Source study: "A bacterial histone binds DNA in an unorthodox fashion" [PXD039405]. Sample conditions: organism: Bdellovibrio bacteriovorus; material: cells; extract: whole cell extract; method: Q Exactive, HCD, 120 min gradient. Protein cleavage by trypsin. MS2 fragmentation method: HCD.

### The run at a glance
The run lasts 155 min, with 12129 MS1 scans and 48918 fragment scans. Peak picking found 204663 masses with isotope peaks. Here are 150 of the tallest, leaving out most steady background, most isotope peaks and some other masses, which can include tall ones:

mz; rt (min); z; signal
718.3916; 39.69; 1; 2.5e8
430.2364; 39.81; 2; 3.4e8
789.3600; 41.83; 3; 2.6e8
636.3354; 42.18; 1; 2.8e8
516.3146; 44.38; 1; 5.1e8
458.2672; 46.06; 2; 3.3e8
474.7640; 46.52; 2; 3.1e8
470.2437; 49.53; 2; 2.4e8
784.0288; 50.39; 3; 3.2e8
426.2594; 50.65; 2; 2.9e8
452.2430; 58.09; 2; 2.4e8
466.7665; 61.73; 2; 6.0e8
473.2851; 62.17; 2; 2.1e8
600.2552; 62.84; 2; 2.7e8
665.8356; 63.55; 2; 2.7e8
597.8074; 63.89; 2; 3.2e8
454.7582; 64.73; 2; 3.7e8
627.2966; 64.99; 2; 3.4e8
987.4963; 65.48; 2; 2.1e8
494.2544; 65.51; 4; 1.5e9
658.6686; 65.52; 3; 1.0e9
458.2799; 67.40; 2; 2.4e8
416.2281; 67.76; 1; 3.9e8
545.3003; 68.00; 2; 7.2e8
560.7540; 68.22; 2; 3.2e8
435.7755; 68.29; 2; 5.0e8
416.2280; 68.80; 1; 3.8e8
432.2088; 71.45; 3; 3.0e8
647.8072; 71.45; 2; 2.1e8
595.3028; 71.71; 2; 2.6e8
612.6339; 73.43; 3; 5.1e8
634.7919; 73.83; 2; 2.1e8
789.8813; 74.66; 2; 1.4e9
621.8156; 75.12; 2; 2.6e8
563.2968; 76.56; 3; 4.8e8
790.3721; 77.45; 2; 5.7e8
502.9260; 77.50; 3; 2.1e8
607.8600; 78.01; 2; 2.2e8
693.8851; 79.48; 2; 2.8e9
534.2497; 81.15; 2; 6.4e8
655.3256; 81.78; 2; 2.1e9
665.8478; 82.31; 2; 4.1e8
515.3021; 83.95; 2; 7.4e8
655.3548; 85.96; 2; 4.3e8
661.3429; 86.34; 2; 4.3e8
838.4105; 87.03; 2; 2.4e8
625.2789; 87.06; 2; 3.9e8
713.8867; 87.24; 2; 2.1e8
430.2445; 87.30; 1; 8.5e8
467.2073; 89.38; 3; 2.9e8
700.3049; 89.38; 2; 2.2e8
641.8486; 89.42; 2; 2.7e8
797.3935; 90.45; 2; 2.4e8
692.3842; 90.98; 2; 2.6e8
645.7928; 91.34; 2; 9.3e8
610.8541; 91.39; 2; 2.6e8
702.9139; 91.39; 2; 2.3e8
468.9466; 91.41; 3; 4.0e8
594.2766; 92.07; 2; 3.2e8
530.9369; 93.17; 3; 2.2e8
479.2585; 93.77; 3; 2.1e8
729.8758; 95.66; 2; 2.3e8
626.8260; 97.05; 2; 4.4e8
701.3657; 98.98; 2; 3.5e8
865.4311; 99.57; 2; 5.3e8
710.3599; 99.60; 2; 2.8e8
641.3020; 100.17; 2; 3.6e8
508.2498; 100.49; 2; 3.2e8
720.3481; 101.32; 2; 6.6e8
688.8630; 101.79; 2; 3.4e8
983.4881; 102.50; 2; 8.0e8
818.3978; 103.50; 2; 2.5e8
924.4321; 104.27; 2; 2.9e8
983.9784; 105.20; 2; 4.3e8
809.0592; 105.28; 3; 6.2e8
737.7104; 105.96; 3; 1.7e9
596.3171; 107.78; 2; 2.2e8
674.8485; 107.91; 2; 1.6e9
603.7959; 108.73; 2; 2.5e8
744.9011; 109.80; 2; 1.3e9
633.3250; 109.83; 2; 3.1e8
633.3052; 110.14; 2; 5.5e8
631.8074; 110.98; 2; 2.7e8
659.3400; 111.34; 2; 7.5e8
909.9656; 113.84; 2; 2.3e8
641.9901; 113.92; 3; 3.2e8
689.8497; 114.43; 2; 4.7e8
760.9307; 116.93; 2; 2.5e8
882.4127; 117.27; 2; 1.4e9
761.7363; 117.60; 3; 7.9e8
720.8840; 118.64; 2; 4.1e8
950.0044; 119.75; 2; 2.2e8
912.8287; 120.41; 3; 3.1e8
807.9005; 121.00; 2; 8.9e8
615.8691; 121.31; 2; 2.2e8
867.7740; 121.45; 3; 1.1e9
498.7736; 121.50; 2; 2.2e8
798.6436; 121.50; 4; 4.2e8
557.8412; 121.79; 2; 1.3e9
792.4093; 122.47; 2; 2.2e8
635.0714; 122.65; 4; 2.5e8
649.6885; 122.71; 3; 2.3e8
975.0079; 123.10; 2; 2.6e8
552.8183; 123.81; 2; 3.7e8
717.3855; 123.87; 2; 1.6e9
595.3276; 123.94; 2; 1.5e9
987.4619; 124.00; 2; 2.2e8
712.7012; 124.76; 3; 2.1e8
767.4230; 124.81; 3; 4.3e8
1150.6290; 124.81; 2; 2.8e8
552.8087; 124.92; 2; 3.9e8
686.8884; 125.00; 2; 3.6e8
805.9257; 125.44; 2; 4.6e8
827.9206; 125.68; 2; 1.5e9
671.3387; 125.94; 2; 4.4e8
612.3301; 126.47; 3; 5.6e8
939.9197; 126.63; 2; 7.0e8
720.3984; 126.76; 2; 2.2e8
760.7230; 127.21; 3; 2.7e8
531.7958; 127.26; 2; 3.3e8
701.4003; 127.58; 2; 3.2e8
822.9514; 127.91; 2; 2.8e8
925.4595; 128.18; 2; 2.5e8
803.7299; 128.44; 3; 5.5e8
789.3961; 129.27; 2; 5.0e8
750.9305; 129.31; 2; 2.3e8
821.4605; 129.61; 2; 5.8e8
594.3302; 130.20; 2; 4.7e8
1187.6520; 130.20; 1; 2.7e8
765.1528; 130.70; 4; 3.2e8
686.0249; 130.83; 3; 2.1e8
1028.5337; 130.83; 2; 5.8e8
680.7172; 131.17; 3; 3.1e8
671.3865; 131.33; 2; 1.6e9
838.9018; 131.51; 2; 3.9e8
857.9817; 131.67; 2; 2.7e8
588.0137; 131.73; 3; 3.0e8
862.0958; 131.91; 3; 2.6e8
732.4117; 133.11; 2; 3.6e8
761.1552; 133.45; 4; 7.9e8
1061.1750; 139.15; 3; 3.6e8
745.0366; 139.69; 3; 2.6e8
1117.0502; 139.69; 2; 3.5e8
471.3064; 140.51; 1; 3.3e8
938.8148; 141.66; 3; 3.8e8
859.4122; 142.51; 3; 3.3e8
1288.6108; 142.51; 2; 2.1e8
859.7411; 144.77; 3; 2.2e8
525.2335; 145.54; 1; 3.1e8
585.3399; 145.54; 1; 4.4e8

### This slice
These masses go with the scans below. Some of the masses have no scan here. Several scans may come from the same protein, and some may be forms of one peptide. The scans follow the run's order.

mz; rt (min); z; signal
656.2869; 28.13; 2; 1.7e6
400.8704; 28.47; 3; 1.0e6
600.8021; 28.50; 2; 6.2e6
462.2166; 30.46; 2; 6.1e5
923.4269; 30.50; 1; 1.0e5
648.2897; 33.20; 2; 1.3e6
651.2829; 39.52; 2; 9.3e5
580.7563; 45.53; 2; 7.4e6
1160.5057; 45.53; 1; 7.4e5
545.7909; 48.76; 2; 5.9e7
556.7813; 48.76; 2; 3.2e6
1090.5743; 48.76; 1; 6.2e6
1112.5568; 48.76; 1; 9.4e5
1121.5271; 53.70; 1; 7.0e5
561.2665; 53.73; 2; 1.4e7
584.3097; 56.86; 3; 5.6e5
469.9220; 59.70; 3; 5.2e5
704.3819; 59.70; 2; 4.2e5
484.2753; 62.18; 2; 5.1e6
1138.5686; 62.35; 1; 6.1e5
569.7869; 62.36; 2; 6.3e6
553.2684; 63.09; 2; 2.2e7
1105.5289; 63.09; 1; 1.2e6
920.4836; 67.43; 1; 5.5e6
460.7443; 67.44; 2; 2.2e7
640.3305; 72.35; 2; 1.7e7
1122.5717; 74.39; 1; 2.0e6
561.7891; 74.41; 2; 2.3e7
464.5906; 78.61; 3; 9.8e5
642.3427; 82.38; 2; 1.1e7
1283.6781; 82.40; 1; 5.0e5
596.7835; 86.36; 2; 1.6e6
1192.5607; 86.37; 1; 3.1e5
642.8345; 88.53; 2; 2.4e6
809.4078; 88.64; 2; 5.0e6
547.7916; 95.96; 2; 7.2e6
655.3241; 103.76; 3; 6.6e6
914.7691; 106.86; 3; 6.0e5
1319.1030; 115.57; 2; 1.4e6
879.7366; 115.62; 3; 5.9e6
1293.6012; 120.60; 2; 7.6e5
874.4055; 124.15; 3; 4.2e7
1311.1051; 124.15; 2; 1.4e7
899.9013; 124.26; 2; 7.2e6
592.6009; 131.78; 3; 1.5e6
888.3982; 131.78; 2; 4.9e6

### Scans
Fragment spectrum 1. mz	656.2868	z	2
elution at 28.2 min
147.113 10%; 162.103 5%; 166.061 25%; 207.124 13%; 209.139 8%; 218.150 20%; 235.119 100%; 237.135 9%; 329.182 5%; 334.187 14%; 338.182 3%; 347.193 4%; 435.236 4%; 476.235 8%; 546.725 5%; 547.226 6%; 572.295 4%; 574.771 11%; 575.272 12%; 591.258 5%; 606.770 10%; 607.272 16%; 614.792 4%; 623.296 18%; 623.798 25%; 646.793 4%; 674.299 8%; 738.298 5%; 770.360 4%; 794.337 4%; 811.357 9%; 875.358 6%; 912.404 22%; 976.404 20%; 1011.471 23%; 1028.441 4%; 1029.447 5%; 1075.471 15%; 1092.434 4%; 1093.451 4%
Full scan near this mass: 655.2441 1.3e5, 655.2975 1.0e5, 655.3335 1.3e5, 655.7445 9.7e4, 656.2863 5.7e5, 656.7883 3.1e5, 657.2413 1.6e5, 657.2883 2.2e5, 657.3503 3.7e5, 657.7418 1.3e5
Marked peaks: 147.113: y1
Suggested sequence: M[Oxidation]QAAQENM[Oxidation]QTK
Assignment confidence: tentative, 60%
Also possible: something unlisted (tentative, 40%)
From: Uncharacterized protein (Bd0161, Q6MRC7), if the peptide is right

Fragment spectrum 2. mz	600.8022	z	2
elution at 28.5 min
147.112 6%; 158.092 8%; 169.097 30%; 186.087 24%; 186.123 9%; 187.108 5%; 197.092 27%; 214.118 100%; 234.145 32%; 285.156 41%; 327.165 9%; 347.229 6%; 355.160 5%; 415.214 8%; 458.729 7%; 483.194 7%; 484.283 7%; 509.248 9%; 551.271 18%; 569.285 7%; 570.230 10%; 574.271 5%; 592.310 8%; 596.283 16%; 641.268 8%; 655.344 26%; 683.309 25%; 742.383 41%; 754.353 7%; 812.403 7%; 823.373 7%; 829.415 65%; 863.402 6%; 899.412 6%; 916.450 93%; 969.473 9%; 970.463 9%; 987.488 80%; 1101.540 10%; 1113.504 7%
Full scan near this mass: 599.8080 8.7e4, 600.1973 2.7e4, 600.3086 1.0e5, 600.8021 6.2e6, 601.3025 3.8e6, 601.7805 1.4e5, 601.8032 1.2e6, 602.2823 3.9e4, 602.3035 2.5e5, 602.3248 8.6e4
Marked peaks: 214.118: b2, 916.450: y9, 987.488: y10, 829.415: y8, 285.156: b3, 742.383: y7, 234.145: y2, 197.092: b2-NH3, 655.344: y6, 186.087: int(NA), 551.271: y11++, 1101.540: y11, 970.463: y10-NH3, 186.123: a2, 969.473: y10-H2O, 158.092: int(NA-CO), 415.214: y8++, 812.403: y8-NH3, 484.283: y4, 458.729: y9++, 899.412: y9-NH3, 347.229: y3, 147.112: y1, 355.160: b4-NH3
Suggested sequence: VNASSSGNHISK
Assignment confidence: confident, 99%
Also possible: -
From: Uncharacterized protein (Bd0161, Q6MRC7)

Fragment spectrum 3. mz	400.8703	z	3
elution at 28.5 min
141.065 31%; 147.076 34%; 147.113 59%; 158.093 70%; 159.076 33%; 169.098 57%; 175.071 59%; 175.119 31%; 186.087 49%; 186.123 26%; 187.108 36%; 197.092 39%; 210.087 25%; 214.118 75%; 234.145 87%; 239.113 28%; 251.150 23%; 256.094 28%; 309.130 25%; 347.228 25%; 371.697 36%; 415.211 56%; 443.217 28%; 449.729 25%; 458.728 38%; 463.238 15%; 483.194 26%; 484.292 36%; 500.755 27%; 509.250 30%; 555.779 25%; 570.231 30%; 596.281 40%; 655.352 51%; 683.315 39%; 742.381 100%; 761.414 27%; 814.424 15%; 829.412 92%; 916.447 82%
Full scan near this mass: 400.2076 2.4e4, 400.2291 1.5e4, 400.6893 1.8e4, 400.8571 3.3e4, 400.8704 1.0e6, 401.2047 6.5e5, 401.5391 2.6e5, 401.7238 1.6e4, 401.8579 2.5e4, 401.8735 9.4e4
The same neutral mass as scan 2, at another charge and at about the same time. The peaks in common include that scan's y3, y4, y6, y7, y8, y8++, y9 and y9++.
Marked peaks: 742.381: y7, 829.412: y8, 234.145: y2, 916.447: y9, 214.118: b2, 158.093: int(NA-CO), 147.113: y1, 175.071: int(SS), 415.211: y8++, 655.352: y6, 186.087: int(NA), 197.092: b2-NH3, 458.728: y9++, 371.697: y7++, 484.292: y4, 147.076: int(SS-CO), 159.076: int(AS), 141.065: int(AS-H2O), 186.123: a2, 309.130: int(GNH), 347.228: y3, 251.150: int(HI)
Suggested sequence: VNASSSGNHISK
Assignment confidence: confident, 99%
Also possible: -
From: Uncharacterized protein (Bd0161, Q6MRC7)

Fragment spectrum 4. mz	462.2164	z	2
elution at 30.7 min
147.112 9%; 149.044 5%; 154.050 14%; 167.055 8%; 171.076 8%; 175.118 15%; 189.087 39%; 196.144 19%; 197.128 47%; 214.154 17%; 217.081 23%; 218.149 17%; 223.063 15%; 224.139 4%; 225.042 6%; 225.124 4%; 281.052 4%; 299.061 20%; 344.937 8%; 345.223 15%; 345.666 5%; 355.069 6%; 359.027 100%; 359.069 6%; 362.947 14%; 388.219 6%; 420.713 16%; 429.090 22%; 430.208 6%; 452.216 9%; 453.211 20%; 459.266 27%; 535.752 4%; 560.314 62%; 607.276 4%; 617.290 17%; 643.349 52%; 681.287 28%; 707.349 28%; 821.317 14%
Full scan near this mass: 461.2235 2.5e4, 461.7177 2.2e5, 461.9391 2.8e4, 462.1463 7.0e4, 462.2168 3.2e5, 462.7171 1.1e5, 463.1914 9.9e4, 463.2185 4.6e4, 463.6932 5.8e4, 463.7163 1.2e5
Marked peaks: 560.314: y5, 643.349: y6-CH4SO, 189.087: a2, 707.349: y6, 459.266: y4, 217.081: b2, 453.211: p-H2O++, 345.223: y3, 175.118: y1, 345.666: y6-NH3++
Suggested sequence: SEM[Oxidation]TNAVR
Assignment confidence: confident, 99%
Also possible: -
From: Uncharacterized protein (Bd0161, Q6MRC7)

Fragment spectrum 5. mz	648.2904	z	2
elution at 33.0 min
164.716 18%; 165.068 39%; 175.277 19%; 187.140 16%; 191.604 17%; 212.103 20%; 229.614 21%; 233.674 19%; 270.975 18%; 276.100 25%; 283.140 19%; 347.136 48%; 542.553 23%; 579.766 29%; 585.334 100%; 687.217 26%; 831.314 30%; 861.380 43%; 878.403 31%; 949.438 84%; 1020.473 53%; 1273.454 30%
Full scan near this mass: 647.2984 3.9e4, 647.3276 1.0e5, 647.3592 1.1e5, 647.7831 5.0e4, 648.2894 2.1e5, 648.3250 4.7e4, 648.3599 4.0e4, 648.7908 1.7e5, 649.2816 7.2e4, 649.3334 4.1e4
Marked peaks: 949.438: y8, 1020.473: y9, 347.136: b3, 861.380: y7-NH3, 878.403: y7, 276.100: b2, 212.103: b2-CH4SO, 283.140: b3-CH4SO
Suggested sequence: M[Oxidation]QAAQENMQTK
Assignment confidence: fairly confident, 90%
Also possible: -
From: Uncharacterized protein (Bd0161, Q6MRC7)

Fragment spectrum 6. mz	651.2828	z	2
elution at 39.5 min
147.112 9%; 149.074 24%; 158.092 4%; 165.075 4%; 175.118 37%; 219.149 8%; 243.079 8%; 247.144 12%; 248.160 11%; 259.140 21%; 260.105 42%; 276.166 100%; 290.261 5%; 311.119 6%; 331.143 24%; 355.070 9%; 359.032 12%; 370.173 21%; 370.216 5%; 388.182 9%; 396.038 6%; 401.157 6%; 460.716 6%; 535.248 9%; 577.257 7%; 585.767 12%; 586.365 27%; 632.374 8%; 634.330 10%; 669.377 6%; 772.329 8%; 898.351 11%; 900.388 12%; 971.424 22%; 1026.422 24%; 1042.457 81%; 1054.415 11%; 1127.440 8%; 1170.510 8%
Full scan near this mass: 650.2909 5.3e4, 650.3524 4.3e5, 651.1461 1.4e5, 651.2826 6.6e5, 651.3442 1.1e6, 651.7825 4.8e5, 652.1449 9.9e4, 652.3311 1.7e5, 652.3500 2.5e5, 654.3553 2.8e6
Marked peaks: 1042.457: y9, 260.105: b2, 331.143: b3, 971.424: y8, 585.767: y10++, 900.388: y7, 248.160: y2, 1054.415: b9, 147.112: y1, 772.329: y6, 1170.510: y10, 243.079: b2-NH3, 577.257: y10-NH3++
Suggested sequence: MQAAQENMQTK plus a sodium ion in place of a proton (+21.982 Da), site not determined
Assignment confidence: fairly confident, 90%
Also possible: -
From: Uncharacterized protein (Bd0161, Q6MRC7)

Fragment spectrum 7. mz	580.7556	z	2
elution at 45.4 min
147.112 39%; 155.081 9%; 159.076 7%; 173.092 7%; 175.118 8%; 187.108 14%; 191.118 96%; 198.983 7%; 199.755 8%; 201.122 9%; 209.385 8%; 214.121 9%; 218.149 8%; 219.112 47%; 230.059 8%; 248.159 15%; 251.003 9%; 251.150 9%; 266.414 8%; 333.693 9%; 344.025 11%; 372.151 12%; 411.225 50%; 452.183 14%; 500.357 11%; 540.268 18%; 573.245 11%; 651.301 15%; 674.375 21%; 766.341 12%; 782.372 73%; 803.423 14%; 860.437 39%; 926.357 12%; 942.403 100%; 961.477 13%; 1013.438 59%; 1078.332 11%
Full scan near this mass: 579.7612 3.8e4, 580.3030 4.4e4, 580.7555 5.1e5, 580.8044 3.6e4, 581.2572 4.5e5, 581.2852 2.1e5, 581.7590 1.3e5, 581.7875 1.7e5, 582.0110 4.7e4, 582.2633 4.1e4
Marked peaks: 942.403: y7, 191.118: a2, 782.372: y6, 1013.438: y8, 411.225: y3, 219.112: b2, 147.112: y1, 540.268: y4, 248.159: y2, 651.301: y5-NH3, 372.151: int(NQE)
Suggested sequence: FAC[Carbamidomethyl]NQEYTK
Assignment confidence: confident, 99%
Also possible: -
From: Uncharacterized protein (Bd0161, Q6MRC7)

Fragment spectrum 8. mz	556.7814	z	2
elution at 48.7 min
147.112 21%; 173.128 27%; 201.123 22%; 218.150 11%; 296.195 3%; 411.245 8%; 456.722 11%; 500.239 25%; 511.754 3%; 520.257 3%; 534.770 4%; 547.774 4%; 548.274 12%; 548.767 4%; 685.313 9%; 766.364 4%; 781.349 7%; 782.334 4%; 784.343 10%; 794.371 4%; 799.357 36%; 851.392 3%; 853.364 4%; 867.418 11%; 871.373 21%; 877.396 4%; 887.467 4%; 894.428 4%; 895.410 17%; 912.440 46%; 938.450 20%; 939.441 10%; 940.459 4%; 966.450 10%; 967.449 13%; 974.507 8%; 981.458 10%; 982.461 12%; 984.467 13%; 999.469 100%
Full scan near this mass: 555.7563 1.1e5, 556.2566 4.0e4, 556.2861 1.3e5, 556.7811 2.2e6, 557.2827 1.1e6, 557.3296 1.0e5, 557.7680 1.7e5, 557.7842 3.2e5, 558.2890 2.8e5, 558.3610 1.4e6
Marked peaks: 999.469: y9, 912.440: y8, 799.357: y7, 173.128: a2, 500.239: y9++, 201.123: b2, 147.112: y1, 938.450: a9, 895.410: b8, 548.274: p-NH3++, 867.418: a8, 218.150: y2, 456.722: y8++, 966.450: b9, 981.458: y9-H2O, 685.313: y6, 781.349: y7-H2O, 547.774: p-H2O++, 894.428: y8-H2O, 877.396: b8-H2O, 782.334: y7-NH3, 794.371: b7, 296.195: b3-H2O
Suggested sequence: ISLNEQSTAK with a sodium ion in place of a proton (+21.982 Da); the site is not settled
Assignment confidence: fairly confident, 90%
Also possible: -
From: Uncharacterized protein (Bd0161, Q6MRC7)

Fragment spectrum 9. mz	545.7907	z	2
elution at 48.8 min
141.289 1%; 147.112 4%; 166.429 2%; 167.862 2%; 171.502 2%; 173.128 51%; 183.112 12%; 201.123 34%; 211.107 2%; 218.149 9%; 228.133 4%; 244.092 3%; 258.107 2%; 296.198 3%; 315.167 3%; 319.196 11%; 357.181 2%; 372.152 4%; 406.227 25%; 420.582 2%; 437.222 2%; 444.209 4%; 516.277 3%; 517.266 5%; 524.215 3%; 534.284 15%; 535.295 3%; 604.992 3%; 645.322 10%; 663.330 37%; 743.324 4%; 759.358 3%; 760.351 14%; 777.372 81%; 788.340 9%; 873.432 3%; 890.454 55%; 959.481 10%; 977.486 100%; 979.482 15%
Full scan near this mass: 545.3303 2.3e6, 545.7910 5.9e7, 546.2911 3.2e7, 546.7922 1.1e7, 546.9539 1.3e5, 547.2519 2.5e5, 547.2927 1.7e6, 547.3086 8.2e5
Relative to scan 8, the neutral mass is about 21.98 Da lighter. The peaks in common include that scan's b2, y1 and y2. Moved by the same mass: scan 8's b8 to 873.432, y6 to 663.330, y7 to 777.372, y8 to 890.454, y9 to 977.486.
Marked peaks: 977.486: y9, 777.372: y7, 890.454: y8, 173.128: a2, 663.330: y6, 201.123: b2, 406.227: y4, 534.284: y5, 760.351: y7-NH3, 183.112: b2-H2O, 319.196: y3, 645.322: y6-H2O, 959.481: y9-H2O, 218.149: y2, 228.133: int(LN), 147.112: y1, 444.209: int(SLNE), 372.152: int(NEQ), 244.092: int(NE), 315.167: int(SLN), 296.198: b3-H2O, 516.277: y5-H2O, 759.358: y7-H2O, 873.432: b8, 437.222: y8-NH3++, 258.107: int(EQ)
Suggested sequence: ISLNEQSTAK
Assignment confidence: confident, 99%
Also possible: -
From: Uncharacterized protein (Bd0161, Q6MRC7)

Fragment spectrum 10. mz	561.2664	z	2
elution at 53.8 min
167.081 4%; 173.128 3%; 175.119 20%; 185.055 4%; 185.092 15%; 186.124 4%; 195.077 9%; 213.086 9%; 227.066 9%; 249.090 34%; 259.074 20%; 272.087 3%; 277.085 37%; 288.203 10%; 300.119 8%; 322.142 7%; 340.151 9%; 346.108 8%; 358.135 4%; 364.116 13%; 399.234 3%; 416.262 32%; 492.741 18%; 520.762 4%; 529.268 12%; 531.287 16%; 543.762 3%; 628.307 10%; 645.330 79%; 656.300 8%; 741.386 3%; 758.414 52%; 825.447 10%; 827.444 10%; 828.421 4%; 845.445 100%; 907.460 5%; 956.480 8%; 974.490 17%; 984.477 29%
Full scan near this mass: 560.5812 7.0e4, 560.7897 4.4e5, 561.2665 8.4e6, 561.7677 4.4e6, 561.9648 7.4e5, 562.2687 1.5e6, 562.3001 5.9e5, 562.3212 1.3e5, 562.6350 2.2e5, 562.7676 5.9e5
Marked peaks: 845.445: y7, 645.330: y5, 758.414: y6, 277.085: b2, 249.090: a2, 416.262: y3, 175.119: y1, 259.074: b2-H2O, 974.490: y8, 531.287: y4, 364.116: b3, 529.268: p-CH4SO++, 628.307: y5-NH3, 288.203: y2, 213.086: b2-CH4SO, 300.119: b3-CH4SO, 346.108: b3-H2O, 956.480: y8-H2O, 828.421: y7-NH3, 358.135: int(NDQ), 399.234: y3-NH3, 741.386: y6-NH3
Suggested sequence: M[Oxidation]ESINDQIR
Assignment confidence: confident, 99%
Also possible: -
From: Uncharacterized protein (Bd0161, Q6MRC7)

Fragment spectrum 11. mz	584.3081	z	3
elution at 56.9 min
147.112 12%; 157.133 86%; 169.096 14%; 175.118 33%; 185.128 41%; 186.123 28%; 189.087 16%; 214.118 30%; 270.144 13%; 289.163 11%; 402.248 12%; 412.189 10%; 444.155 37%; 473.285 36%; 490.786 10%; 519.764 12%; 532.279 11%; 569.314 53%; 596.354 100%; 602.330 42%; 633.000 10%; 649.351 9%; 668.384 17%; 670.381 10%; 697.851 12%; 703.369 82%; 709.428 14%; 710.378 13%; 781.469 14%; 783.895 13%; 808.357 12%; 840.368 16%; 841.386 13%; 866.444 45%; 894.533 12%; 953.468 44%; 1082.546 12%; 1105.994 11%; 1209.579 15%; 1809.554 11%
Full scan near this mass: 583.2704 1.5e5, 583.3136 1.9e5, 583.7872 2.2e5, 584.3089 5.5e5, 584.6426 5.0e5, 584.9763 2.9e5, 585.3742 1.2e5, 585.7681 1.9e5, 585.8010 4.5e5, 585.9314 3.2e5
Marked peaks: 157.133: a2, 703.369: y6, 866.444: y7, 953.468: y8, 602.330: y5, 185.128: b2, 473.285: y4, 175.118: y1, 1209.579: y10, 783.895: y13++, 697.851: y11++, 402.248: y3, 289.163: y2, 670.381: b6
Suggested sequence: ALATK[Carbamidomethyl]QQSYTEALNR
Assignment confidence: fairly confident, 90%
Also possible: -
From: Uncharacterized protein (Bd0161, Q6MRC7)

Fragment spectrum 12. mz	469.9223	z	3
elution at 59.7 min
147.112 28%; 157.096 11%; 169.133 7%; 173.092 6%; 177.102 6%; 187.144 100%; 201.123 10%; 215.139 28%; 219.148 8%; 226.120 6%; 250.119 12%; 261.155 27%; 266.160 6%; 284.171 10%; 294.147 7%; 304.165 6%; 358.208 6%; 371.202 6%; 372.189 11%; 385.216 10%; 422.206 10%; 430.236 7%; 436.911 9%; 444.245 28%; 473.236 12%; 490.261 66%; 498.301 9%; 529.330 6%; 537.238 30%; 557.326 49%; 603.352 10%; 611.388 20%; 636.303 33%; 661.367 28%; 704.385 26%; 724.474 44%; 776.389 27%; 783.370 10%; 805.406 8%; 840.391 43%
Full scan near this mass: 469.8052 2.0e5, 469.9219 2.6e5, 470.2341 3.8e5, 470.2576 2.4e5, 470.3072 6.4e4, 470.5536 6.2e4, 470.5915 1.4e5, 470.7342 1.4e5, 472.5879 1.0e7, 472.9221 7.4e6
Marked peaks: 490.261: y4, 557.326: b5, 147.112: y1, 444.245: b4, 261.155: y2, 704.385: y6, 473.236: y4-NH3, 372.189: y3-NH3, 603.352: y5, 805.406: b7, 371.202: y3-H2O, 529.330: a5
Suggested sequence: KVTDLM[Oxidation]TLTQNK
Assignment confidence: confident, 99%
Also possible: -
From: Uncharacterized protein (Bd0161, Q6MRC7)

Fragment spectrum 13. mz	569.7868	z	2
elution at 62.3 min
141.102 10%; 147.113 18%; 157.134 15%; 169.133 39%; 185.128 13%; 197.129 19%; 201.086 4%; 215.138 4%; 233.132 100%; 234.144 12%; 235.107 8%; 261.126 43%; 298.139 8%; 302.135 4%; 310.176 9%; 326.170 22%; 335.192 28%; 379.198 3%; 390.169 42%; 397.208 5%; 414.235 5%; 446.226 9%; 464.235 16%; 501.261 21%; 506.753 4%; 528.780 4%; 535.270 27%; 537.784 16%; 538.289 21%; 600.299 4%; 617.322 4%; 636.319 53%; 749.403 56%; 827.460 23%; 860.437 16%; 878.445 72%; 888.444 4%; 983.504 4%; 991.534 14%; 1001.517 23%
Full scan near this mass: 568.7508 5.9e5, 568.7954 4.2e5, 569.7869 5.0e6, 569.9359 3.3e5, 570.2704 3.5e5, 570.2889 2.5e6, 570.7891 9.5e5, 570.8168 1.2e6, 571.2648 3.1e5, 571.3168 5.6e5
Marked peaks: 233.132: a2, 878.445: y8, 749.403: y7, 636.319: y6, 261.126: b2, 390.169: b3, 335.192: y3, 535.270: y5, 326.170: b3-CH4SO, 538.289: p-CH4SO++ isotope, 197.129: b2-CH4SO, 147.113: y1, 537.784: p-CH4SO++, 464.235: y4, 860.437: y8-H2O, 991.534: y9, 234.144: y2, 446.226: y4-H2O, 302.135: int(TAE), 201.086: int(AE), 215.138: int(LT)
Suggested sequence: M[Oxidation]LELTAETSK
Assignment confidence: confident, 99%
Also possible: -
From: Uncharacterized protein (Bd0161, Q6MRC7)

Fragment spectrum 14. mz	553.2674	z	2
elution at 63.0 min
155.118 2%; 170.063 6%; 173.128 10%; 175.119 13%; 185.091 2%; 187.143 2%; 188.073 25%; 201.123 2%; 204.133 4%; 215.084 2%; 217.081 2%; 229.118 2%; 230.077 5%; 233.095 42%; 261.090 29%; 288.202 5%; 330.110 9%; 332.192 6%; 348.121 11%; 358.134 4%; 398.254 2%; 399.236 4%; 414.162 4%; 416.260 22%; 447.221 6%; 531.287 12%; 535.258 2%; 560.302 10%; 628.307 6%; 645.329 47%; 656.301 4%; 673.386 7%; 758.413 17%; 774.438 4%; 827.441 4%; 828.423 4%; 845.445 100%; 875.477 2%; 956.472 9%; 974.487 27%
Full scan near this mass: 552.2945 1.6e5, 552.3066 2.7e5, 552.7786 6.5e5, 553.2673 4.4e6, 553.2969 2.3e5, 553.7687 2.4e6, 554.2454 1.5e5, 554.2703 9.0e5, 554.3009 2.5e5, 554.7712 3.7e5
Relative to scan 10, the neutral mass is about 16.00 Da lighter. Recurring here: that scan's y1, y2, y3, y4, y5, y6, y7 and y8. Shifted by that mass: that scan's b2 to 261.090, b3 to 348.121.
Marked peaks: 845.445: y7, 645.329: y5, 233.095: a2, 261.090: b2, 974.487: y8, 416.260: y3, 758.413: y6, 175.119: y1, 531.287: y4, 348.121: b3, 173.128: int(SI-CO), 956.472: y8-H2O, 330.110: b3-H2O, 628.307: y5-NH3, 288.202: y2, 827.441: y7-H2O, 828.423: y7-NH3, 358.134: int(NDQ), 399.236: y3-NH3, 201.123: int(SI), 217.081: int(ES)
Suggested sequence: MESINDQIR
Assignment confidence: confident, 99%
Also possible: -
From: Uncharacterized protein (Bd0161, Q6MRC7)
Further peaks fit a co-eluting peptide: DNTTIIDGAGK [z=2] - 204.133: y2, 230.077: b2, 332.192: y4, 447.221: y5, 560.302: y6, 673.386: y7, 774.438: y8, 875.477: y9

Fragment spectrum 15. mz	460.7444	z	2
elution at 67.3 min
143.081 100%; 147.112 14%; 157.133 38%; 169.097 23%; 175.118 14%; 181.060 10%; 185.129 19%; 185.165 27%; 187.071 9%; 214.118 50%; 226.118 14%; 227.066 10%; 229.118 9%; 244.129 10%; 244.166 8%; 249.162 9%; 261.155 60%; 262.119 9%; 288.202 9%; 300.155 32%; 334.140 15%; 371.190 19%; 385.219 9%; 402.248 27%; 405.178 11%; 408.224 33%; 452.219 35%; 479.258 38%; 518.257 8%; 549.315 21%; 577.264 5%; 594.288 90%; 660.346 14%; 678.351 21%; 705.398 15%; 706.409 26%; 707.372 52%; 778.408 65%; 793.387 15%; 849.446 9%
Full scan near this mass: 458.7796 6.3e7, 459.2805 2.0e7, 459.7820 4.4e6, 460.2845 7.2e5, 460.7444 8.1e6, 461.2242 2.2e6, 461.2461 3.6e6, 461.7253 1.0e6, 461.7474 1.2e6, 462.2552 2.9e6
Marked peaks: 143.081: b2, 594.288: y5, 778.408: y7, 261.155: y2, 707.372: y6, 214.118: b3, 157.133: int(AL-CO), 479.258: y4, 408.224: y3, 300.155: int(ALD), 371.190: int(AALD), 185.129: int(AL), 334.140: int(DAF), 147.112: y1, 244.129: y2-NH3, 229.118: int(LD), 849.446: y8, 262.119: int(FN), 187.071: int(DA), 577.264: y5-NH3
Suggested sequence: AAALDAFNK
Assignment confidence: confident, 99%
Also possible: -
From: Uncharacterized protein (Bd0161, Q6MRC7)

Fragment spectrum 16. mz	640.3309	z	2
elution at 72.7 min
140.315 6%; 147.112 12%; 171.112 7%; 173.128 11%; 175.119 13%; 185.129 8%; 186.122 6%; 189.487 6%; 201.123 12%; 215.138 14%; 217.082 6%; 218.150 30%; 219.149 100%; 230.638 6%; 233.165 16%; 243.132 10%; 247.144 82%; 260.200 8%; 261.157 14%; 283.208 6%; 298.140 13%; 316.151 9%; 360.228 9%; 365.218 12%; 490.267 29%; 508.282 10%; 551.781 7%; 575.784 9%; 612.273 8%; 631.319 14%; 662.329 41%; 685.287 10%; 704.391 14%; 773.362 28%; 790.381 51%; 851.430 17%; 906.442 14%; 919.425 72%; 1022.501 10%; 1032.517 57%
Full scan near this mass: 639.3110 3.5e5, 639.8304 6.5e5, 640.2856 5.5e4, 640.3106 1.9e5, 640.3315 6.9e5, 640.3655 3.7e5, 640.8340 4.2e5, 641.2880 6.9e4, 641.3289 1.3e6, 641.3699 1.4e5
Against scan 12, the neutral mass is about 128.10 Da lighter. Shared peaks include scan 12's y1, y2, y4 and y6. Shifted by that mass: that scan's b4 to 316.151 (b3 here).
Marked peaks: 490.267: y4, 851.430: y7, 704.391: y6, 631.319: p-H2O++, 261.157: y2, 298.140: b3-H2O, 147.112: y1, 201.123: b2, 173.128: a2, 316.151: b3
Suggested sequence: VTDLM[Oxidation]TLTQNK
Assignment confidence: fairly confident, 95%
Also possible: -
From: Uncharacterized protein (Bd0161, Q6MRC7)
Further peaks fit a co-eluting peptide: VFIEQGC[Carbamidomethyl]NIAK [z=2] - 218.150: y2, 247.144: b2, 360.228: b3, 662.329: y6, 919.425: y8, 1032.517: y9

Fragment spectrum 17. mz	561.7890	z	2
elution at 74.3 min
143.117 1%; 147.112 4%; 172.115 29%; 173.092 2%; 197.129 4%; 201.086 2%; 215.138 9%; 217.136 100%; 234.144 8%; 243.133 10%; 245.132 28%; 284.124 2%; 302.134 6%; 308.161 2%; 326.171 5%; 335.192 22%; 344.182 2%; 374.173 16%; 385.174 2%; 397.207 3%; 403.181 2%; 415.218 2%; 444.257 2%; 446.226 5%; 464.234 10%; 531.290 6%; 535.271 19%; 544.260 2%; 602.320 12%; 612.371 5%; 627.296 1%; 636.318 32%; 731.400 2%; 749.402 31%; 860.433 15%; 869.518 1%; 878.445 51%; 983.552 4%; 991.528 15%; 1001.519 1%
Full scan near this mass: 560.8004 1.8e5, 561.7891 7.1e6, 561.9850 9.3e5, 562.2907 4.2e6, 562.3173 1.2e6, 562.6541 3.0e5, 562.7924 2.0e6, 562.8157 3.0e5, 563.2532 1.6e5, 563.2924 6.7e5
Compared with scan 13, the neutral mass is about 16.00 Da lighter. Recurring here: scan 13's y2, y3, y4, y5, y6, y7, y8 and y9. Moved by the same mass: that scan's b2 to 245.132, b3 to 374.173.
Marked peaks: 217.136: a2, 878.445: y8, 636.318: y6, 749.402: y7, 245.132: b2, 335.192: y3, 535.271: y5, 374.173: b3, 991.528: y9, 860.433: y8-H2O, 243.133: int(LE), 464.234: y4, 215.138: int(LT), 234.144: y2, 302.134: int(TAE), 326.171: int(ELT-H2O), 446.226: y4-H2O, 147.112: y1, 197.129: int(LT-H2O), 173.092: int(TA), 403.181: int(TAET), 201.086: int(AE), 344.182: int(ELT), 284.124: int(TAE-H2O), 415.218: int(ELTA)
Suggested sequence: MLELTAETSK
Assignment confidence: confident, 99%
Also possible: -
From: Uncharacterized protein (Bd0161, Q6MRC7)
Further peaks fit a co-eluting peptide: KGDVVILSGNVASPATR [z=3] - 444.257: y4, 531.290: y5, 602.320: y6, 612.371: b6, 983.552: b10

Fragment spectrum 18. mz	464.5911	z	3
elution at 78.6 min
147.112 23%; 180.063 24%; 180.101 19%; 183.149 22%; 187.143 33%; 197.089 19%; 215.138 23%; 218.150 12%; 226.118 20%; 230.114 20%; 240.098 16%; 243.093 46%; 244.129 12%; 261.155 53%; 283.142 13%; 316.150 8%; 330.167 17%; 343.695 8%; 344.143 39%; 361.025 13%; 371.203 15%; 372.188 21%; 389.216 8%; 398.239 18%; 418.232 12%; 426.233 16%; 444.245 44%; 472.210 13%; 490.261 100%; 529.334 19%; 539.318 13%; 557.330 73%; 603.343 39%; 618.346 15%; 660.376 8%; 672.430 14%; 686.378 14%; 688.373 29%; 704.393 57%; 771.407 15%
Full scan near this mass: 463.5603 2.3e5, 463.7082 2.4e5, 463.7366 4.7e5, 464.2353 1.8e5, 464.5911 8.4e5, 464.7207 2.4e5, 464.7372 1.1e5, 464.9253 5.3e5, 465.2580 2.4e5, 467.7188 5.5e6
Compared with scan 12, the neutral mass is about 15.99 Da lighter. Recurring here: that scan's b4, b5, y1, y2, y4, y5 and y6.
Marked peaks: 490.261: y4, 557.330: b5, 704.393: y6, 261.155: y2, 444.245: b4, 603.343: y5, 187.143: int(TL-CO), 688.373: b6, 147.112: y1, 215.138: int(TL), 372.188: y3-NH3, 230.114: int(TQ), 529.334: a5, 330.167: int(TDL), 426.233: b4-H2O, 771.407: b7-H2O, 371.203: y3-H2O, 686.378: y6-H2O, 539.318: b5-H2O, 244.129: y2-NH3, 389.216: y3, 316.150: int(VTD), 343.695: y6-H2O++, 660.376: a6
Suggested sequence: KVTDLMTLTQNK
Assignment confidence: confident, 99%
Also possible: -
From: Uncharacterized protein (Bd0161, Q6MRC7)

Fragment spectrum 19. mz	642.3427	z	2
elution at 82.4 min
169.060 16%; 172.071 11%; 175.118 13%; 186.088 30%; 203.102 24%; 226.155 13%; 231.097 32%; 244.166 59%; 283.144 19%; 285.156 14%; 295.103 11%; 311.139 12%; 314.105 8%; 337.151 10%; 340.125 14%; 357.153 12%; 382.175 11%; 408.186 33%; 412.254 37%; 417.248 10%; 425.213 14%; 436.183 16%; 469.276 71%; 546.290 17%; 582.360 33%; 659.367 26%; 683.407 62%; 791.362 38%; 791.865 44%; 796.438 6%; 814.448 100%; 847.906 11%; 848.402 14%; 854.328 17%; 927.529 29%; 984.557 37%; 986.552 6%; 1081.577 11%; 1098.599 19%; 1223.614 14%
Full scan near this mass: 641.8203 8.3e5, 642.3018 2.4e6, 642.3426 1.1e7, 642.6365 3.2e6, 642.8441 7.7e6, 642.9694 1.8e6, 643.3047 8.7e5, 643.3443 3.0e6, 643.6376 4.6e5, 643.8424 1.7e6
Marked peaks: 814.448: y8, 469.276: y5, 683.407: y7, 244.166: y2, 412.254: y4, 984.557: y10, 582.360: y6, 186.088: b2, 927.529: y9, 1098.599: y11, 169.060: b2-NH3, 340.125: b4-NH3, 285.156: int(NGL), 226.155: y2-H2O, 357.153: b4, 172.071: int(NG), 1081.577: y11-NH3, 796.438: y8-H2O
Suggested sequence: ANNGLMTLGPAPK
Assignment confidence: confident, 99%
Also possible: -
From: Uncharacterized protein (Bd0161, Q6MRC7)

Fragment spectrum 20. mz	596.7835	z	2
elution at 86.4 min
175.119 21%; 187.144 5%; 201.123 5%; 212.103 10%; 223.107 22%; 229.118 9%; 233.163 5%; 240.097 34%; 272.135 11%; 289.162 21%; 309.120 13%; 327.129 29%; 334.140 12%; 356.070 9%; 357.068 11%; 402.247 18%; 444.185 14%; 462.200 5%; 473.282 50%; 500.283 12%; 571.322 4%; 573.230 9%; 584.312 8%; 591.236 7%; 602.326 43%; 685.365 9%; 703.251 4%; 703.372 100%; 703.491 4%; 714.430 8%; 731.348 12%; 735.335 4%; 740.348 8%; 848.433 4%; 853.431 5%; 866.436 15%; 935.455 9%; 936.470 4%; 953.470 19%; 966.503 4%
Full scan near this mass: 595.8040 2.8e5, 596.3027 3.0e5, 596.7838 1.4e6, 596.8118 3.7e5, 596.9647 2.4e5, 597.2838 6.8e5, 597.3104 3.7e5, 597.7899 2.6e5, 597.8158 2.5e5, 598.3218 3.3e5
Compared with scan 11, the neutral mass is about 558.35 Da lighter. The peaks in common include scan 11's y1, y2, y3, y4, y5, y6, y7 and y8.
Marked peaks: 703.372: y6, 473.282: y4, 602.326: y5, 240.097: b2, 327.129: b3, 175.119: y1, 289.162: y2, 953.470: y8, 402.247: y3, 866.436: y7, 309.120: b3-H2O, 272.135: y2-NH3, 212.103: a2, 935.455: y8-H2O, 685.365: y6-H2O, 573.230: b5-H2O, 584.312: y5-H2O, 591.236: b5, 703.251: b6-NH3, 848.433: y7-H2O
Suggested sequence: [Gln->pyro-Glu]-QQSYTEALNR
Assignment confidence: confident, 99%
Also possible: -
From: Uncharacterized protein (Bd0161, Q6MRC7)

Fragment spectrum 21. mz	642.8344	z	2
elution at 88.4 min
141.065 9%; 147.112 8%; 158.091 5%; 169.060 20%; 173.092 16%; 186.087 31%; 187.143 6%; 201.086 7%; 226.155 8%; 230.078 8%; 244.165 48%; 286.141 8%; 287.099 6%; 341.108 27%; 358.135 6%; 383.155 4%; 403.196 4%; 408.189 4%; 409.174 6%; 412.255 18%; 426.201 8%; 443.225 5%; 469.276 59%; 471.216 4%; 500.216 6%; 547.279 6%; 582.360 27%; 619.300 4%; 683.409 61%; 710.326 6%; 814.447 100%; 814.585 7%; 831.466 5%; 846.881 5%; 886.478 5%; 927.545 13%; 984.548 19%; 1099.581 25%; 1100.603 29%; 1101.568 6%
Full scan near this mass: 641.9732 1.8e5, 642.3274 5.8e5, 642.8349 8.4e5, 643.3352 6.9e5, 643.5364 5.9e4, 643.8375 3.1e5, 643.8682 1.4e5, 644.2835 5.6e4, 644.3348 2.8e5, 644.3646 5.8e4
Compared with scan 19, this peptide measures about 0.98 Da heavier. Shared peaks include scan 19's b2, y2, y4, y5, y6, y7, y8 and y10. Shifted by that mass: scan 19's b4 to 358.135, y11 to 1099.581.
Marked peaks: 814.447: y8, 683.409: y7, 469.276: y5, 244.165: y2, 186.087: b2, 582.360: y6, 341.108: b4-NH3, 1099.581: y11, 169.060: b2-NH3, 984.548: y10, 412.255: y4, 286.141: int(N[Deamidated]GL), 147.112: y1, 230.078: int(NN[Deamidated]), 226.155: y2-H2O, 358.135: b4, 287.099: int(NN[Deamidated]G), 158.091: a2, 443.225: a5, 471.216: b5
Suggested sequence: ANN[Deamidated]GLMTLGPAPK
Assignment confidence: confident, 99%
Also possible: -
From: Uncharacterized protein (Bd0161, Q6MRC7)

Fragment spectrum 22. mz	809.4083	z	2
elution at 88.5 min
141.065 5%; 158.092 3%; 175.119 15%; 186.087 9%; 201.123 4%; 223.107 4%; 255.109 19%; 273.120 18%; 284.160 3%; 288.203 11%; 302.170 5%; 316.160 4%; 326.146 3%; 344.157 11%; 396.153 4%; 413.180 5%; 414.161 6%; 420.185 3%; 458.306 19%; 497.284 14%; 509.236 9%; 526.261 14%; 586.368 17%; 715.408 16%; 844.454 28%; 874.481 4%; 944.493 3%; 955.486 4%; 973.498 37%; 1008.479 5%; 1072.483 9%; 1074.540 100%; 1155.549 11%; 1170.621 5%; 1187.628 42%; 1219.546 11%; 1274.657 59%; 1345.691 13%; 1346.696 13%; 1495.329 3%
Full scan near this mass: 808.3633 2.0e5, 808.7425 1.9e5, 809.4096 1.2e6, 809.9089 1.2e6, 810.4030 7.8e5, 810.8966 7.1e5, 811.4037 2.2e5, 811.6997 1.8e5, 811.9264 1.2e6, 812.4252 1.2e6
Marked peaks: 1074.540: y9, 1274.657: y11, 1187.628: y10, 973.498: y8, 844.454: y7, 255.109: b3-H2O, 458.306: y4, 273.120: b3, 586.368: y5, 715.408: y6, 175.119: y1, 526.261: b6-H2O, 1346.696: y12 isotope, 1345.691: y12, 288.203: y2, 344.157: b4, 186.087: int(NA), 414.161: b5-NH3, 141.065: b2-H2O, 413.180: b5-H2O, 316.160: a4, 201.123: int(SL), 955.486: y8-H2O, 158.092: y1-NH3, 326.146: b4-H2O
Suggested sequence: GTNASLTEEEQGILR
Assignment confidence: confident, 99%
Also possible: -
From: tRNA (guanosine(18)-2'-O)-methyltransferase (spoU, Q6MNP1)
Further peaks fit a co-eluting peptide: TSLVFGQM[Oxidation]NEPPGAR [z=2] - 302.170: b3, 497.284: y5, 1072.483: y10, 1219.546: y11

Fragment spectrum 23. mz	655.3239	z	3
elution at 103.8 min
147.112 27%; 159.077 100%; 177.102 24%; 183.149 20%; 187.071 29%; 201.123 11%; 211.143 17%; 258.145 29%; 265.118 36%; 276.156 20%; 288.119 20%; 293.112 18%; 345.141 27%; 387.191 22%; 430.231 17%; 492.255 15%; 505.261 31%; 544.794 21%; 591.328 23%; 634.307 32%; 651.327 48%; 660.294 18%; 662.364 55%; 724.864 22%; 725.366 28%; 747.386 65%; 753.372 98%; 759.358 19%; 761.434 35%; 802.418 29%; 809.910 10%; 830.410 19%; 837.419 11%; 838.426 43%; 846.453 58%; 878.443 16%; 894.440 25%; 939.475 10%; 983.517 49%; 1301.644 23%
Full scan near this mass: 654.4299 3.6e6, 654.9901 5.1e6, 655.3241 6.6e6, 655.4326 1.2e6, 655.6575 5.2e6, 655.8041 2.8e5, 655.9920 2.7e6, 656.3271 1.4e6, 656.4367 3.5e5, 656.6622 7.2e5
Marked peaks: 159.077: b2, 753.372: y13++, 747.386: y6, 846.453: y7, 983.517: y8, 651.327: y11++, 838.426: y15++, 634.307: y5, 505.261: y4, 258.145: y2-H2O, 187.071: int(EG), 725.366: y12++ isotope, 147.112: y1, 345.141: b4, 894.440: y16-NH3++, 1301.644: y11, 724.864: y12++, 387.191: y3-NH3, 288.119: b3, 276.156: y2, 492.255: y8++, 809.910: y14++
Suggested sequence: SAEGLGFGNFHVIETQEK isolated at M+1
Assignment confidence: confident, 99%
Also possible: -
From: tRNA (guanosine(18)-2'-O)-methyltransferase (spoU, Q6MNP1)

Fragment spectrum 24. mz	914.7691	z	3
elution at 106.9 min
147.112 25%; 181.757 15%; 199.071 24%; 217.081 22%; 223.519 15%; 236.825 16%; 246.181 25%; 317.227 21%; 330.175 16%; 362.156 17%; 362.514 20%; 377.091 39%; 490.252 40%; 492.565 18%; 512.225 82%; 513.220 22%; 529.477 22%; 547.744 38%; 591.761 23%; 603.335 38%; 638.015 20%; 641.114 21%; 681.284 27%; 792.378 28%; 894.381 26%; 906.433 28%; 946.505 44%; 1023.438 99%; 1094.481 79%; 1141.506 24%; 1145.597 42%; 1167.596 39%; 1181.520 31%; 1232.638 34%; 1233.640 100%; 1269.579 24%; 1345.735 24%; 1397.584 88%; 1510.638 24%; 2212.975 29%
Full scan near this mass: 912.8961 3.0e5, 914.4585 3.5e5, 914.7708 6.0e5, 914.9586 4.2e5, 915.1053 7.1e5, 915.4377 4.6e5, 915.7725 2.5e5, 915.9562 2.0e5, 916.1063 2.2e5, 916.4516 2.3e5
Marked peaks: 1023.438: b9, 1397.584: b13, 512.225: b9++, 1094.481: b10, 946.505: y8, 1145.597: y10, 490.252: y4, 547.744: b10++, 603.335: y5, 1232.638: y11, 1181.520: b11, 894.381: b8, 246.181: y2, 147.112: y1, 1510.638: b14, 1345.735: y12, 199.071: int(SE-H2O), 217.081: int(SE)
Suggested sequence: RGAEYTSEEASSEISAQTEIIEDVK
Assignment confidence: confident, 99%
Also possible: -
From: Uncharacterized protein (Bd0161, Q6MRC7)

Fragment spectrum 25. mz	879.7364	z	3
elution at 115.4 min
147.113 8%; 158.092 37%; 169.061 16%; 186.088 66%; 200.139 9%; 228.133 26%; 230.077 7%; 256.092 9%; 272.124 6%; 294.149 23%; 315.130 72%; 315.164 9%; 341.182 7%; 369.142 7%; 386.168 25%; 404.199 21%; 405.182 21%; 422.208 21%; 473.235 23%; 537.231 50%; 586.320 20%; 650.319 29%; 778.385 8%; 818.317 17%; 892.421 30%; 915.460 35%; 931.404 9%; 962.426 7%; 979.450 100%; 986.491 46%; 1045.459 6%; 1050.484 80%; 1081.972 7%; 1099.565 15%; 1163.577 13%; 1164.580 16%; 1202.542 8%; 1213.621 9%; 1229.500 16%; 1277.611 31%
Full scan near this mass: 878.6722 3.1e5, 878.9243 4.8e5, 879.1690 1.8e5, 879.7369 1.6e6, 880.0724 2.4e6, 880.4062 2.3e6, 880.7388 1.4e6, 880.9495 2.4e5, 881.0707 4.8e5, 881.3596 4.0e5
Marked peaks: 979.450: y8, 1050.484: y9, 315.130: b3, 186.088: b2, 537.231: y4, 986.491: y9-CH4SO, 158.092: a2, 915.460: y8-CH4SO, 1277.611: y11, 892.421: y7, 650.319: y5, 228.133: int(LN), 386.168: b4, 294.149: y2, 473.235: y4-CH4SO, 404.199: y3-H2O, 405.182: y3-NH3, 422.208: y3, 586.320: y5-CH4SO, 818.317: b8, 1229.500: b12-H2O, 1164.580: y10 isotope, 169.061: b2-NH3, 1163.577: y10, 1213.621: y11-CH4SO, 931.404: b9, 200.139: int(LN-CO), 778.385: y6, 147.113: y1, 962.426: y8-NH3, 369.142: b4-NH3, 230.077: int(ND), 1045.459: b10, 272.124: int(AEA)
Suggested sequence: NAEASTDELNDSLNLASNQLDQM[Oxidation]K
Assignment confidence: confident, 99%
Also possible: -
From: Uncharacterized protein (Bd0161, Q6MRC7)

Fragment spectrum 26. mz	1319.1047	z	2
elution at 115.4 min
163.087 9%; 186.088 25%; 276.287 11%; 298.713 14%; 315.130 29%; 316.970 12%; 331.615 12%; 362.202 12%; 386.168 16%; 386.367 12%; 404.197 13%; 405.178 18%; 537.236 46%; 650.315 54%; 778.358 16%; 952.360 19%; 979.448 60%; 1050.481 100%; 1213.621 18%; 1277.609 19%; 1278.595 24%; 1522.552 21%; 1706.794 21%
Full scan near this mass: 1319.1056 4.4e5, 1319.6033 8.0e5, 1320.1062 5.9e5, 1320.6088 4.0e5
The same neutral mass as scan 25, in a different charge state and at about the same time. The peaks in common include scan 25's b2, b3, b4, y4, y5, y8, y9 and y11.
Marked peaks: 1050.481: y9, 979.448: y8, 650.315: y5, 537.236: y4, 315.130: b3, 186.088: b2, 1706.794: y15, 1277.609: y11, 1213.621: y11-CH4SO, 405.178: y3-NH3, 386.168: b4, 404.197: y3-H2O
Suggested sequence: NAEASTDELNDSLNLASNQLDQM[Oxidation]K
Assignment confidence: fairly confident, 90%
Also possible: -
From: Uncharacterized protein (Bd0161, Q6MRC7)

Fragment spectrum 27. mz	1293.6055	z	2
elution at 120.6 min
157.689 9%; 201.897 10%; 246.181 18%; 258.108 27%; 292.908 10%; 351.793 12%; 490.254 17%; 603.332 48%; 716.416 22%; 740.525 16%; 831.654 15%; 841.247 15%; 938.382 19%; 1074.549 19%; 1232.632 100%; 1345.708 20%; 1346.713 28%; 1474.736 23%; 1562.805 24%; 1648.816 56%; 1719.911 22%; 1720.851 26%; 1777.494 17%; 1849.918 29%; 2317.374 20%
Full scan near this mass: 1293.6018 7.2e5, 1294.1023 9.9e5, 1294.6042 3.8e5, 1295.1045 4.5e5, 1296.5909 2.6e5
Relative to scan 24, this peptide measures about 156.09 Da lighter. The peaks in common include scan 24's y2, y4, y5, y11 and y12. Moved by the same mass: that scan's b10 to 938.382 (b9 here).
Marked peaks: 1232.632: y11, 1648.816: y15, 603.332: y5, 1346.713: y12 isotope, 258.108: b3, 1474.736: y13, 716.416: y6, 1345.708: y12, 1074.549: y9, 938.382: b9, 246.181: y2, 490.254: y4
Suggested sequence: GAEYTSEEASSEISAQTEIIEDVK
Assignment confidence: fairly confident, 90%
Also possible: -
From: Uncharacterized protein (Bd0161, Q6MRC7)

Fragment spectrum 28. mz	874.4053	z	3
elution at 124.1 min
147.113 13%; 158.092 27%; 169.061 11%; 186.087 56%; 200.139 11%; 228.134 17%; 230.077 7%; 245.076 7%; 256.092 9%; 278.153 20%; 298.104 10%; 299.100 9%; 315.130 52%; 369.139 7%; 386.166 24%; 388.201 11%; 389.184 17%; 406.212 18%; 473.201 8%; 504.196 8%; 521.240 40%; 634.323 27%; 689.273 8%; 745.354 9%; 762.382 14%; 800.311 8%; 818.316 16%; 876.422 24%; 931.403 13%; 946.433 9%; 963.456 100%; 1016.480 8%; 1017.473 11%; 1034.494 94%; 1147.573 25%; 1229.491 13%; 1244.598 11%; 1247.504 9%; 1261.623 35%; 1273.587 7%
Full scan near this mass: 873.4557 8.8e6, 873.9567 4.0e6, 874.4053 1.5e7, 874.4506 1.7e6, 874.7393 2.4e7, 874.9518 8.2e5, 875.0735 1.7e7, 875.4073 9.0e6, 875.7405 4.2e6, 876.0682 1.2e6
Against scan 25, the neutral mass is about 15.99 Da lighter. The peaks in common include scan 25's b2, b3, b4, b8, b9 and y1. Shifted by that mass: that scan's y2 to 278.153, y3 to 406.212, y4 to 521.240, y5 to 634.323, y6 to 762.382.
Marked peaks: 963.456: y8, 1034.494: y9, 186.087: b2, 315.130: b3, 521.240: y4, 1261.623: y11, 158.092: a2, 634.323: y5, 1147.573: y10, 876.422: y7, 386.166: b4, 278.153: y2, 406.212: y3, 389.184: y3-NH3, 228.134: int(LN), 818.316: b8, 762.382: y6, 931.403: b9, 1229.491: b12-H2O, 147.113: y1, 169.061: b2-NH3, 388.201: y3-H2O, 1244.598: y11-NH3, 1017.473: y9-NH3, 200.139: int(LN-CO), 298.104: b3-NH3, 745.354: y6-NH3, 946.433: y8-NH3, 1247.504: b12, 1016.480: y9-H2O, 473.201: b5, 800.311: b8-H2O, 689.273: b7, 230.077: int(ND), 369.139: b4-NH3, 245.076: int(DE)
Suggested sequence: NAEASTDELNDSLNLASNQLDQMK
Assignment confidence: confident, 99%
Also possible: -
From: Uncharacterized protein (Bd0161, Q6MRC7)

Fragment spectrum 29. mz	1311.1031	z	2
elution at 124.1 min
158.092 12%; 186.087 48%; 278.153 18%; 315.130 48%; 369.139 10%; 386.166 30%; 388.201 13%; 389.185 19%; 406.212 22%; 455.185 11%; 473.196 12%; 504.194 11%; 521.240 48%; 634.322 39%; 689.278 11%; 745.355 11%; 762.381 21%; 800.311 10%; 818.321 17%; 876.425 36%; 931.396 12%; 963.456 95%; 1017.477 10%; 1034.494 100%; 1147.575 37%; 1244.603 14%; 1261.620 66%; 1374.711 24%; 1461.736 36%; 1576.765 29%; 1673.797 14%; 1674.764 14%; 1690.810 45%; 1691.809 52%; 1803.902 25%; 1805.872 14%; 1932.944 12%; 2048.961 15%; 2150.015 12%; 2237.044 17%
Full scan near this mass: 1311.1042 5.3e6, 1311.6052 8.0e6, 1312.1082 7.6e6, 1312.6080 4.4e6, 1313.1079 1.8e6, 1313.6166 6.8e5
The same neutral mass as scan 28, in a different charge state and at about the same time. The peaks in common include scan 28's y4, y5, y6, y7, y8, y9, y10 and y11.
Marked peaks: 1034.494: y9, 963.456: y8, 1261.620: y11, 1691.809: y15 isotope, 315.130: b3, 521.240: y4, 186.087: b2, 1690.810: y15, 634.322: y5, 1147.575: y10, 876.425: y7, 1461.736: y13, 386.166: b4, 1576.765: y14, 1803.902: y16, 1374.711: y12, 406.212: y3, 762.381: y6, 389.185: y3-NH3, 278.153: y2, 818.321: b8, 1673.797: y15-NH3, 1244.603: y11-NH3, 388.201: y3-H2O, 1932.944: y17, 931.396: b9, 158.092: a2, 473.196: b5, 689.278: b7, 455.185: b5-H2O, 745.355: y6-NH3, 800.311: b8-H2O, 369.139: b4-NH3, 1017.477: y9-NH3
Suggested sequence: NAEASTDELNDSLNLASNQLDQMK
Assignment confidence: confident, 99%
Also possible: -
From: Uncharacterized protein (Bd0161, Q6MRC7)

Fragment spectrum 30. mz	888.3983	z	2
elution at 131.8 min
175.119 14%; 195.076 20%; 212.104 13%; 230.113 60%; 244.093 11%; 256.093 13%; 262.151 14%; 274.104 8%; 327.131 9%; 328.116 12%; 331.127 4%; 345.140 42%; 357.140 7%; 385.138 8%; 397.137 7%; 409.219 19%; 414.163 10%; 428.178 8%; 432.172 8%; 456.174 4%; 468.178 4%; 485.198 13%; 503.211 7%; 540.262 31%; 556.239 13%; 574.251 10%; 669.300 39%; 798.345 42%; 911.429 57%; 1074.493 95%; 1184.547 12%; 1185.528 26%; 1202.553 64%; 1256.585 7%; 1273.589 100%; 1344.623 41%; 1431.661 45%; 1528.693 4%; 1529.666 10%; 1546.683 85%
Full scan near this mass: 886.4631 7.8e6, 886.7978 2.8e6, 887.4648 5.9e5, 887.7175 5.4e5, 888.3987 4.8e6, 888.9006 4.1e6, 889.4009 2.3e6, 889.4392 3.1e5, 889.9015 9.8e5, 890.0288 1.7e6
Marked peaks: 1273.589: y10, 1074.493: y8, 1546.683: y13, 1202.553: y9, 230.113: b2, 911.429: y7, 1431.661: y12, 345.140: b3, 798.345: y6, 1344.623: y11, 669.300: y5, 540.262: y4, 1185.528: y9-NH3, 409.219: y3, 175.119: y1, 262.151: y2, 256.093: int(DSA-H2O), 556.239: b6-H2O, 485.198: b5-H2O, 212.104: b2-H2O, 1184.547: y9-H2O, 328.116: b3-NH3, 244.093: int(QD), 1529.666: y13-NH3, 574.251: b6, 414.163: b4-H2O, 327.131: b3-H2O, 432.172: b4, 274.104: int(DSA), 503.211: b5, 331.127: int(QDS)
Suggested sequence: TQDSAAQYLEEMFSR
Assignment confidence: confident, 99%
Also possible: -
From: tRNA (guanosine(18)-2'-O)-methyltransferase (spoU, Q6MNP1)

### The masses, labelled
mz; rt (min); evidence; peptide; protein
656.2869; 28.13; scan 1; M[Oxidation]QAAQENM[Oxidation]QTK (uncertain); Uncharacterized protein (Q6MRC7), if the peptide is right
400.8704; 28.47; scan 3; VNASSSGNHISK; Uncharacterized protein (Q6MRC7)
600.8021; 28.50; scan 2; VNASSSGNHISK; Uncharacterized protein (Q6MRC7)
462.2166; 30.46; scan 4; SEM[Oxidation]TNAVR; Uncharacterized protein (Q6MRC7)
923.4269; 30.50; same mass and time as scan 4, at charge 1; SEM[Oxidation]TNAVR; Uncharacterized protein (Q6MRC7)
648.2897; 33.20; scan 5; M[Oxidation]QAAQENMQTK; Uncharacterized protein (Q6MRC7)
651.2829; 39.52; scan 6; MQAAQENMQTK + a sodium ion in place of a proton (+21.982 Da) (site open); Uncharacterized protein (Q6MRC7)
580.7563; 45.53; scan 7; FAC[Carbamidomethyl]NQEYTK; Uncharacterized protein (Q6MRC7)
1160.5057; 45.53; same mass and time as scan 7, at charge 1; FAC[Carbamidomethyl]NQEYTK; Uncharacterized protein (Q6MRC7)
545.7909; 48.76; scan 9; ISLNEQSTAK; Uncharacterized protein (Q6MRC7)
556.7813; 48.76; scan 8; ISLNEQSTAK + a sodium ion in place of a proton (+21.982 Da) (site open); Uncharacterized protein (Q6MRC7)
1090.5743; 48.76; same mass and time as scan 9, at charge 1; ISLNEQSTAK; Uncharacterized protein (Q6MRC7)
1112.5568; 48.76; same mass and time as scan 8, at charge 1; ISLNEQSTAK and a sodium ion in place of a proton (+21.982 Da), position not fixed by the fragments; Uncharacterized protein (Q6MRC7)
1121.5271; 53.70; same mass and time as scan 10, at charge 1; M[Oxidation]ESINDQIR; Uncharacterized protein (Q6MRC7)
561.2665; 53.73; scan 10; M[Oxidation]ESINDQIR; Uncharacterized protein (Q6MRC7)
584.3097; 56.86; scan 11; ALATK[Carbamidomethyl]QQSYTEALNR; Uncharacterized protein (Q6MRC7)
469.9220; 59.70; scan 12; KVTDLM[Oxidation]TLTQNK; Uncharacterized protein (Q6MRC7)
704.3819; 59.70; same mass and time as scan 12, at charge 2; KVTDLM[Oxidation]TLTQNK; Uncharacterized protein (Q6MRC7)
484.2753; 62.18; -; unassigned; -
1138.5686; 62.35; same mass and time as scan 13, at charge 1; M[Oxidation]LELTAETSK; Uncharacterized protein (Q6MRC7)
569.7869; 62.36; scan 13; M[Oxidation]LELTAETSK; Uncharacterized protein (Q6MRC7)
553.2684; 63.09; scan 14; MESINDQIR; Uncharacterized protein (Q6MRC7)
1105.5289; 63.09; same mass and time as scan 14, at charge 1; MESINDQIR; Uncharacterized protein (Q6MRC7)
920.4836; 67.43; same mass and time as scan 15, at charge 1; AAALDAFNK; Uncharacterized protein (Q6MRC7)
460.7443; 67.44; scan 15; AAALDAFNK; Uncharacterized protein (Q6MRC7)
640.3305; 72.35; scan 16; VTDLM[Oxidation]TLTQNK; Uncharacterized protein (Q6MRC7)
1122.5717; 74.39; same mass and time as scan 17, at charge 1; MLELTAETSK; Uncharacterized protein (Q6MRC7)
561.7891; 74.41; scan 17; MLELTAETSK; Uncharacterized protein (Q6MRC7)
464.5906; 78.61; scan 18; KVTDLMTLTQNK; Uncharacterized protein (Q6MRC7)
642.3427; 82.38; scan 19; ANNGLMTLGPAPK; Uncharacterized protein (Q6MRC7)
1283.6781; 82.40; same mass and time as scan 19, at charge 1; ANNGLMTLGPAPK; Uncharacterized protein (Q6MRC7)
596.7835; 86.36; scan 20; [Gln->pyro-Glu]-QQSYTEALNR; Uncharacterized protein (Q6MRC7)
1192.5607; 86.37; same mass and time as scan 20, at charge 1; [Gln->pyro-Glu]-QQSYTEALNR; Uncharacterized protein (Q6MRC7)
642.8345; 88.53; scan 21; ANN[Deamidated]GLMTLGPAPK; Uncharacterized protein (Q6MRC7)
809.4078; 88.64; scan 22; GTNASLTEEEQGILR; spoU
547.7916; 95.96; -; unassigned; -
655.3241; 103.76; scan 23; SAEGLGFGNFHVIETQEK isolated at M+1; spoU
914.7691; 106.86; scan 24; RGAEYTSEEASSEISAQTEIIEDVK; Uncharacterized protein (Q6MRC7)
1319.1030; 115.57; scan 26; NAEASTDELNDSLNLASNQLDQM[Oxidation]K; Uncharacterized protein (Q6MRC7)
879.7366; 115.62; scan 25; NAEASTDELNDSLNLASNQLDQM[Oxidation]K; Uncharacterized protein (Q6MRC7)
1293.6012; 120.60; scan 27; GAEYTSEEASSEISAQTEIIEDVK; Uncharacterized protein (Q6MRC7)
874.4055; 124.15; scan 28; NAEASTDELNDSLNLASNQLDQMK; Uncharacterized protein (Q6MRC7)
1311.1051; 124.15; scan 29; NAEASTDELNDSLNLASNQLDQMK; Uncharacterized protein (Q6MRC7)
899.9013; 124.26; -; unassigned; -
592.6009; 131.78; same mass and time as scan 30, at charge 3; TQDSAAQYLEEMFSR; spoU
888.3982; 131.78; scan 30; TQDSAAQYLEEMFSR; spoU

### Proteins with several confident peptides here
- Scans 2, 3, 4, 5, 6, 7, 8, 9, 10, 11, 12, 13, 14, 15, 16, 17, 18, 19, 20, 21, 24, 25, 26, 27, 28 and 29: 16 peptides of Uncharacterized protein (Bd0161, Q6MRC7). These scans cover residues 243-250, 256-274, 282-293, 299-307, 317-359, 372-394 and 397-449 of its 485 residues. Scan 1 may belong here too.
- Scans 22, 23 and 30: 3 peptides of tRNA (guanosine(18)-2'-O)-methyltransferase (spoU, Q6MNP1). These scans cover residues 67-84, 198-212 and 219-233 of its 238 residues.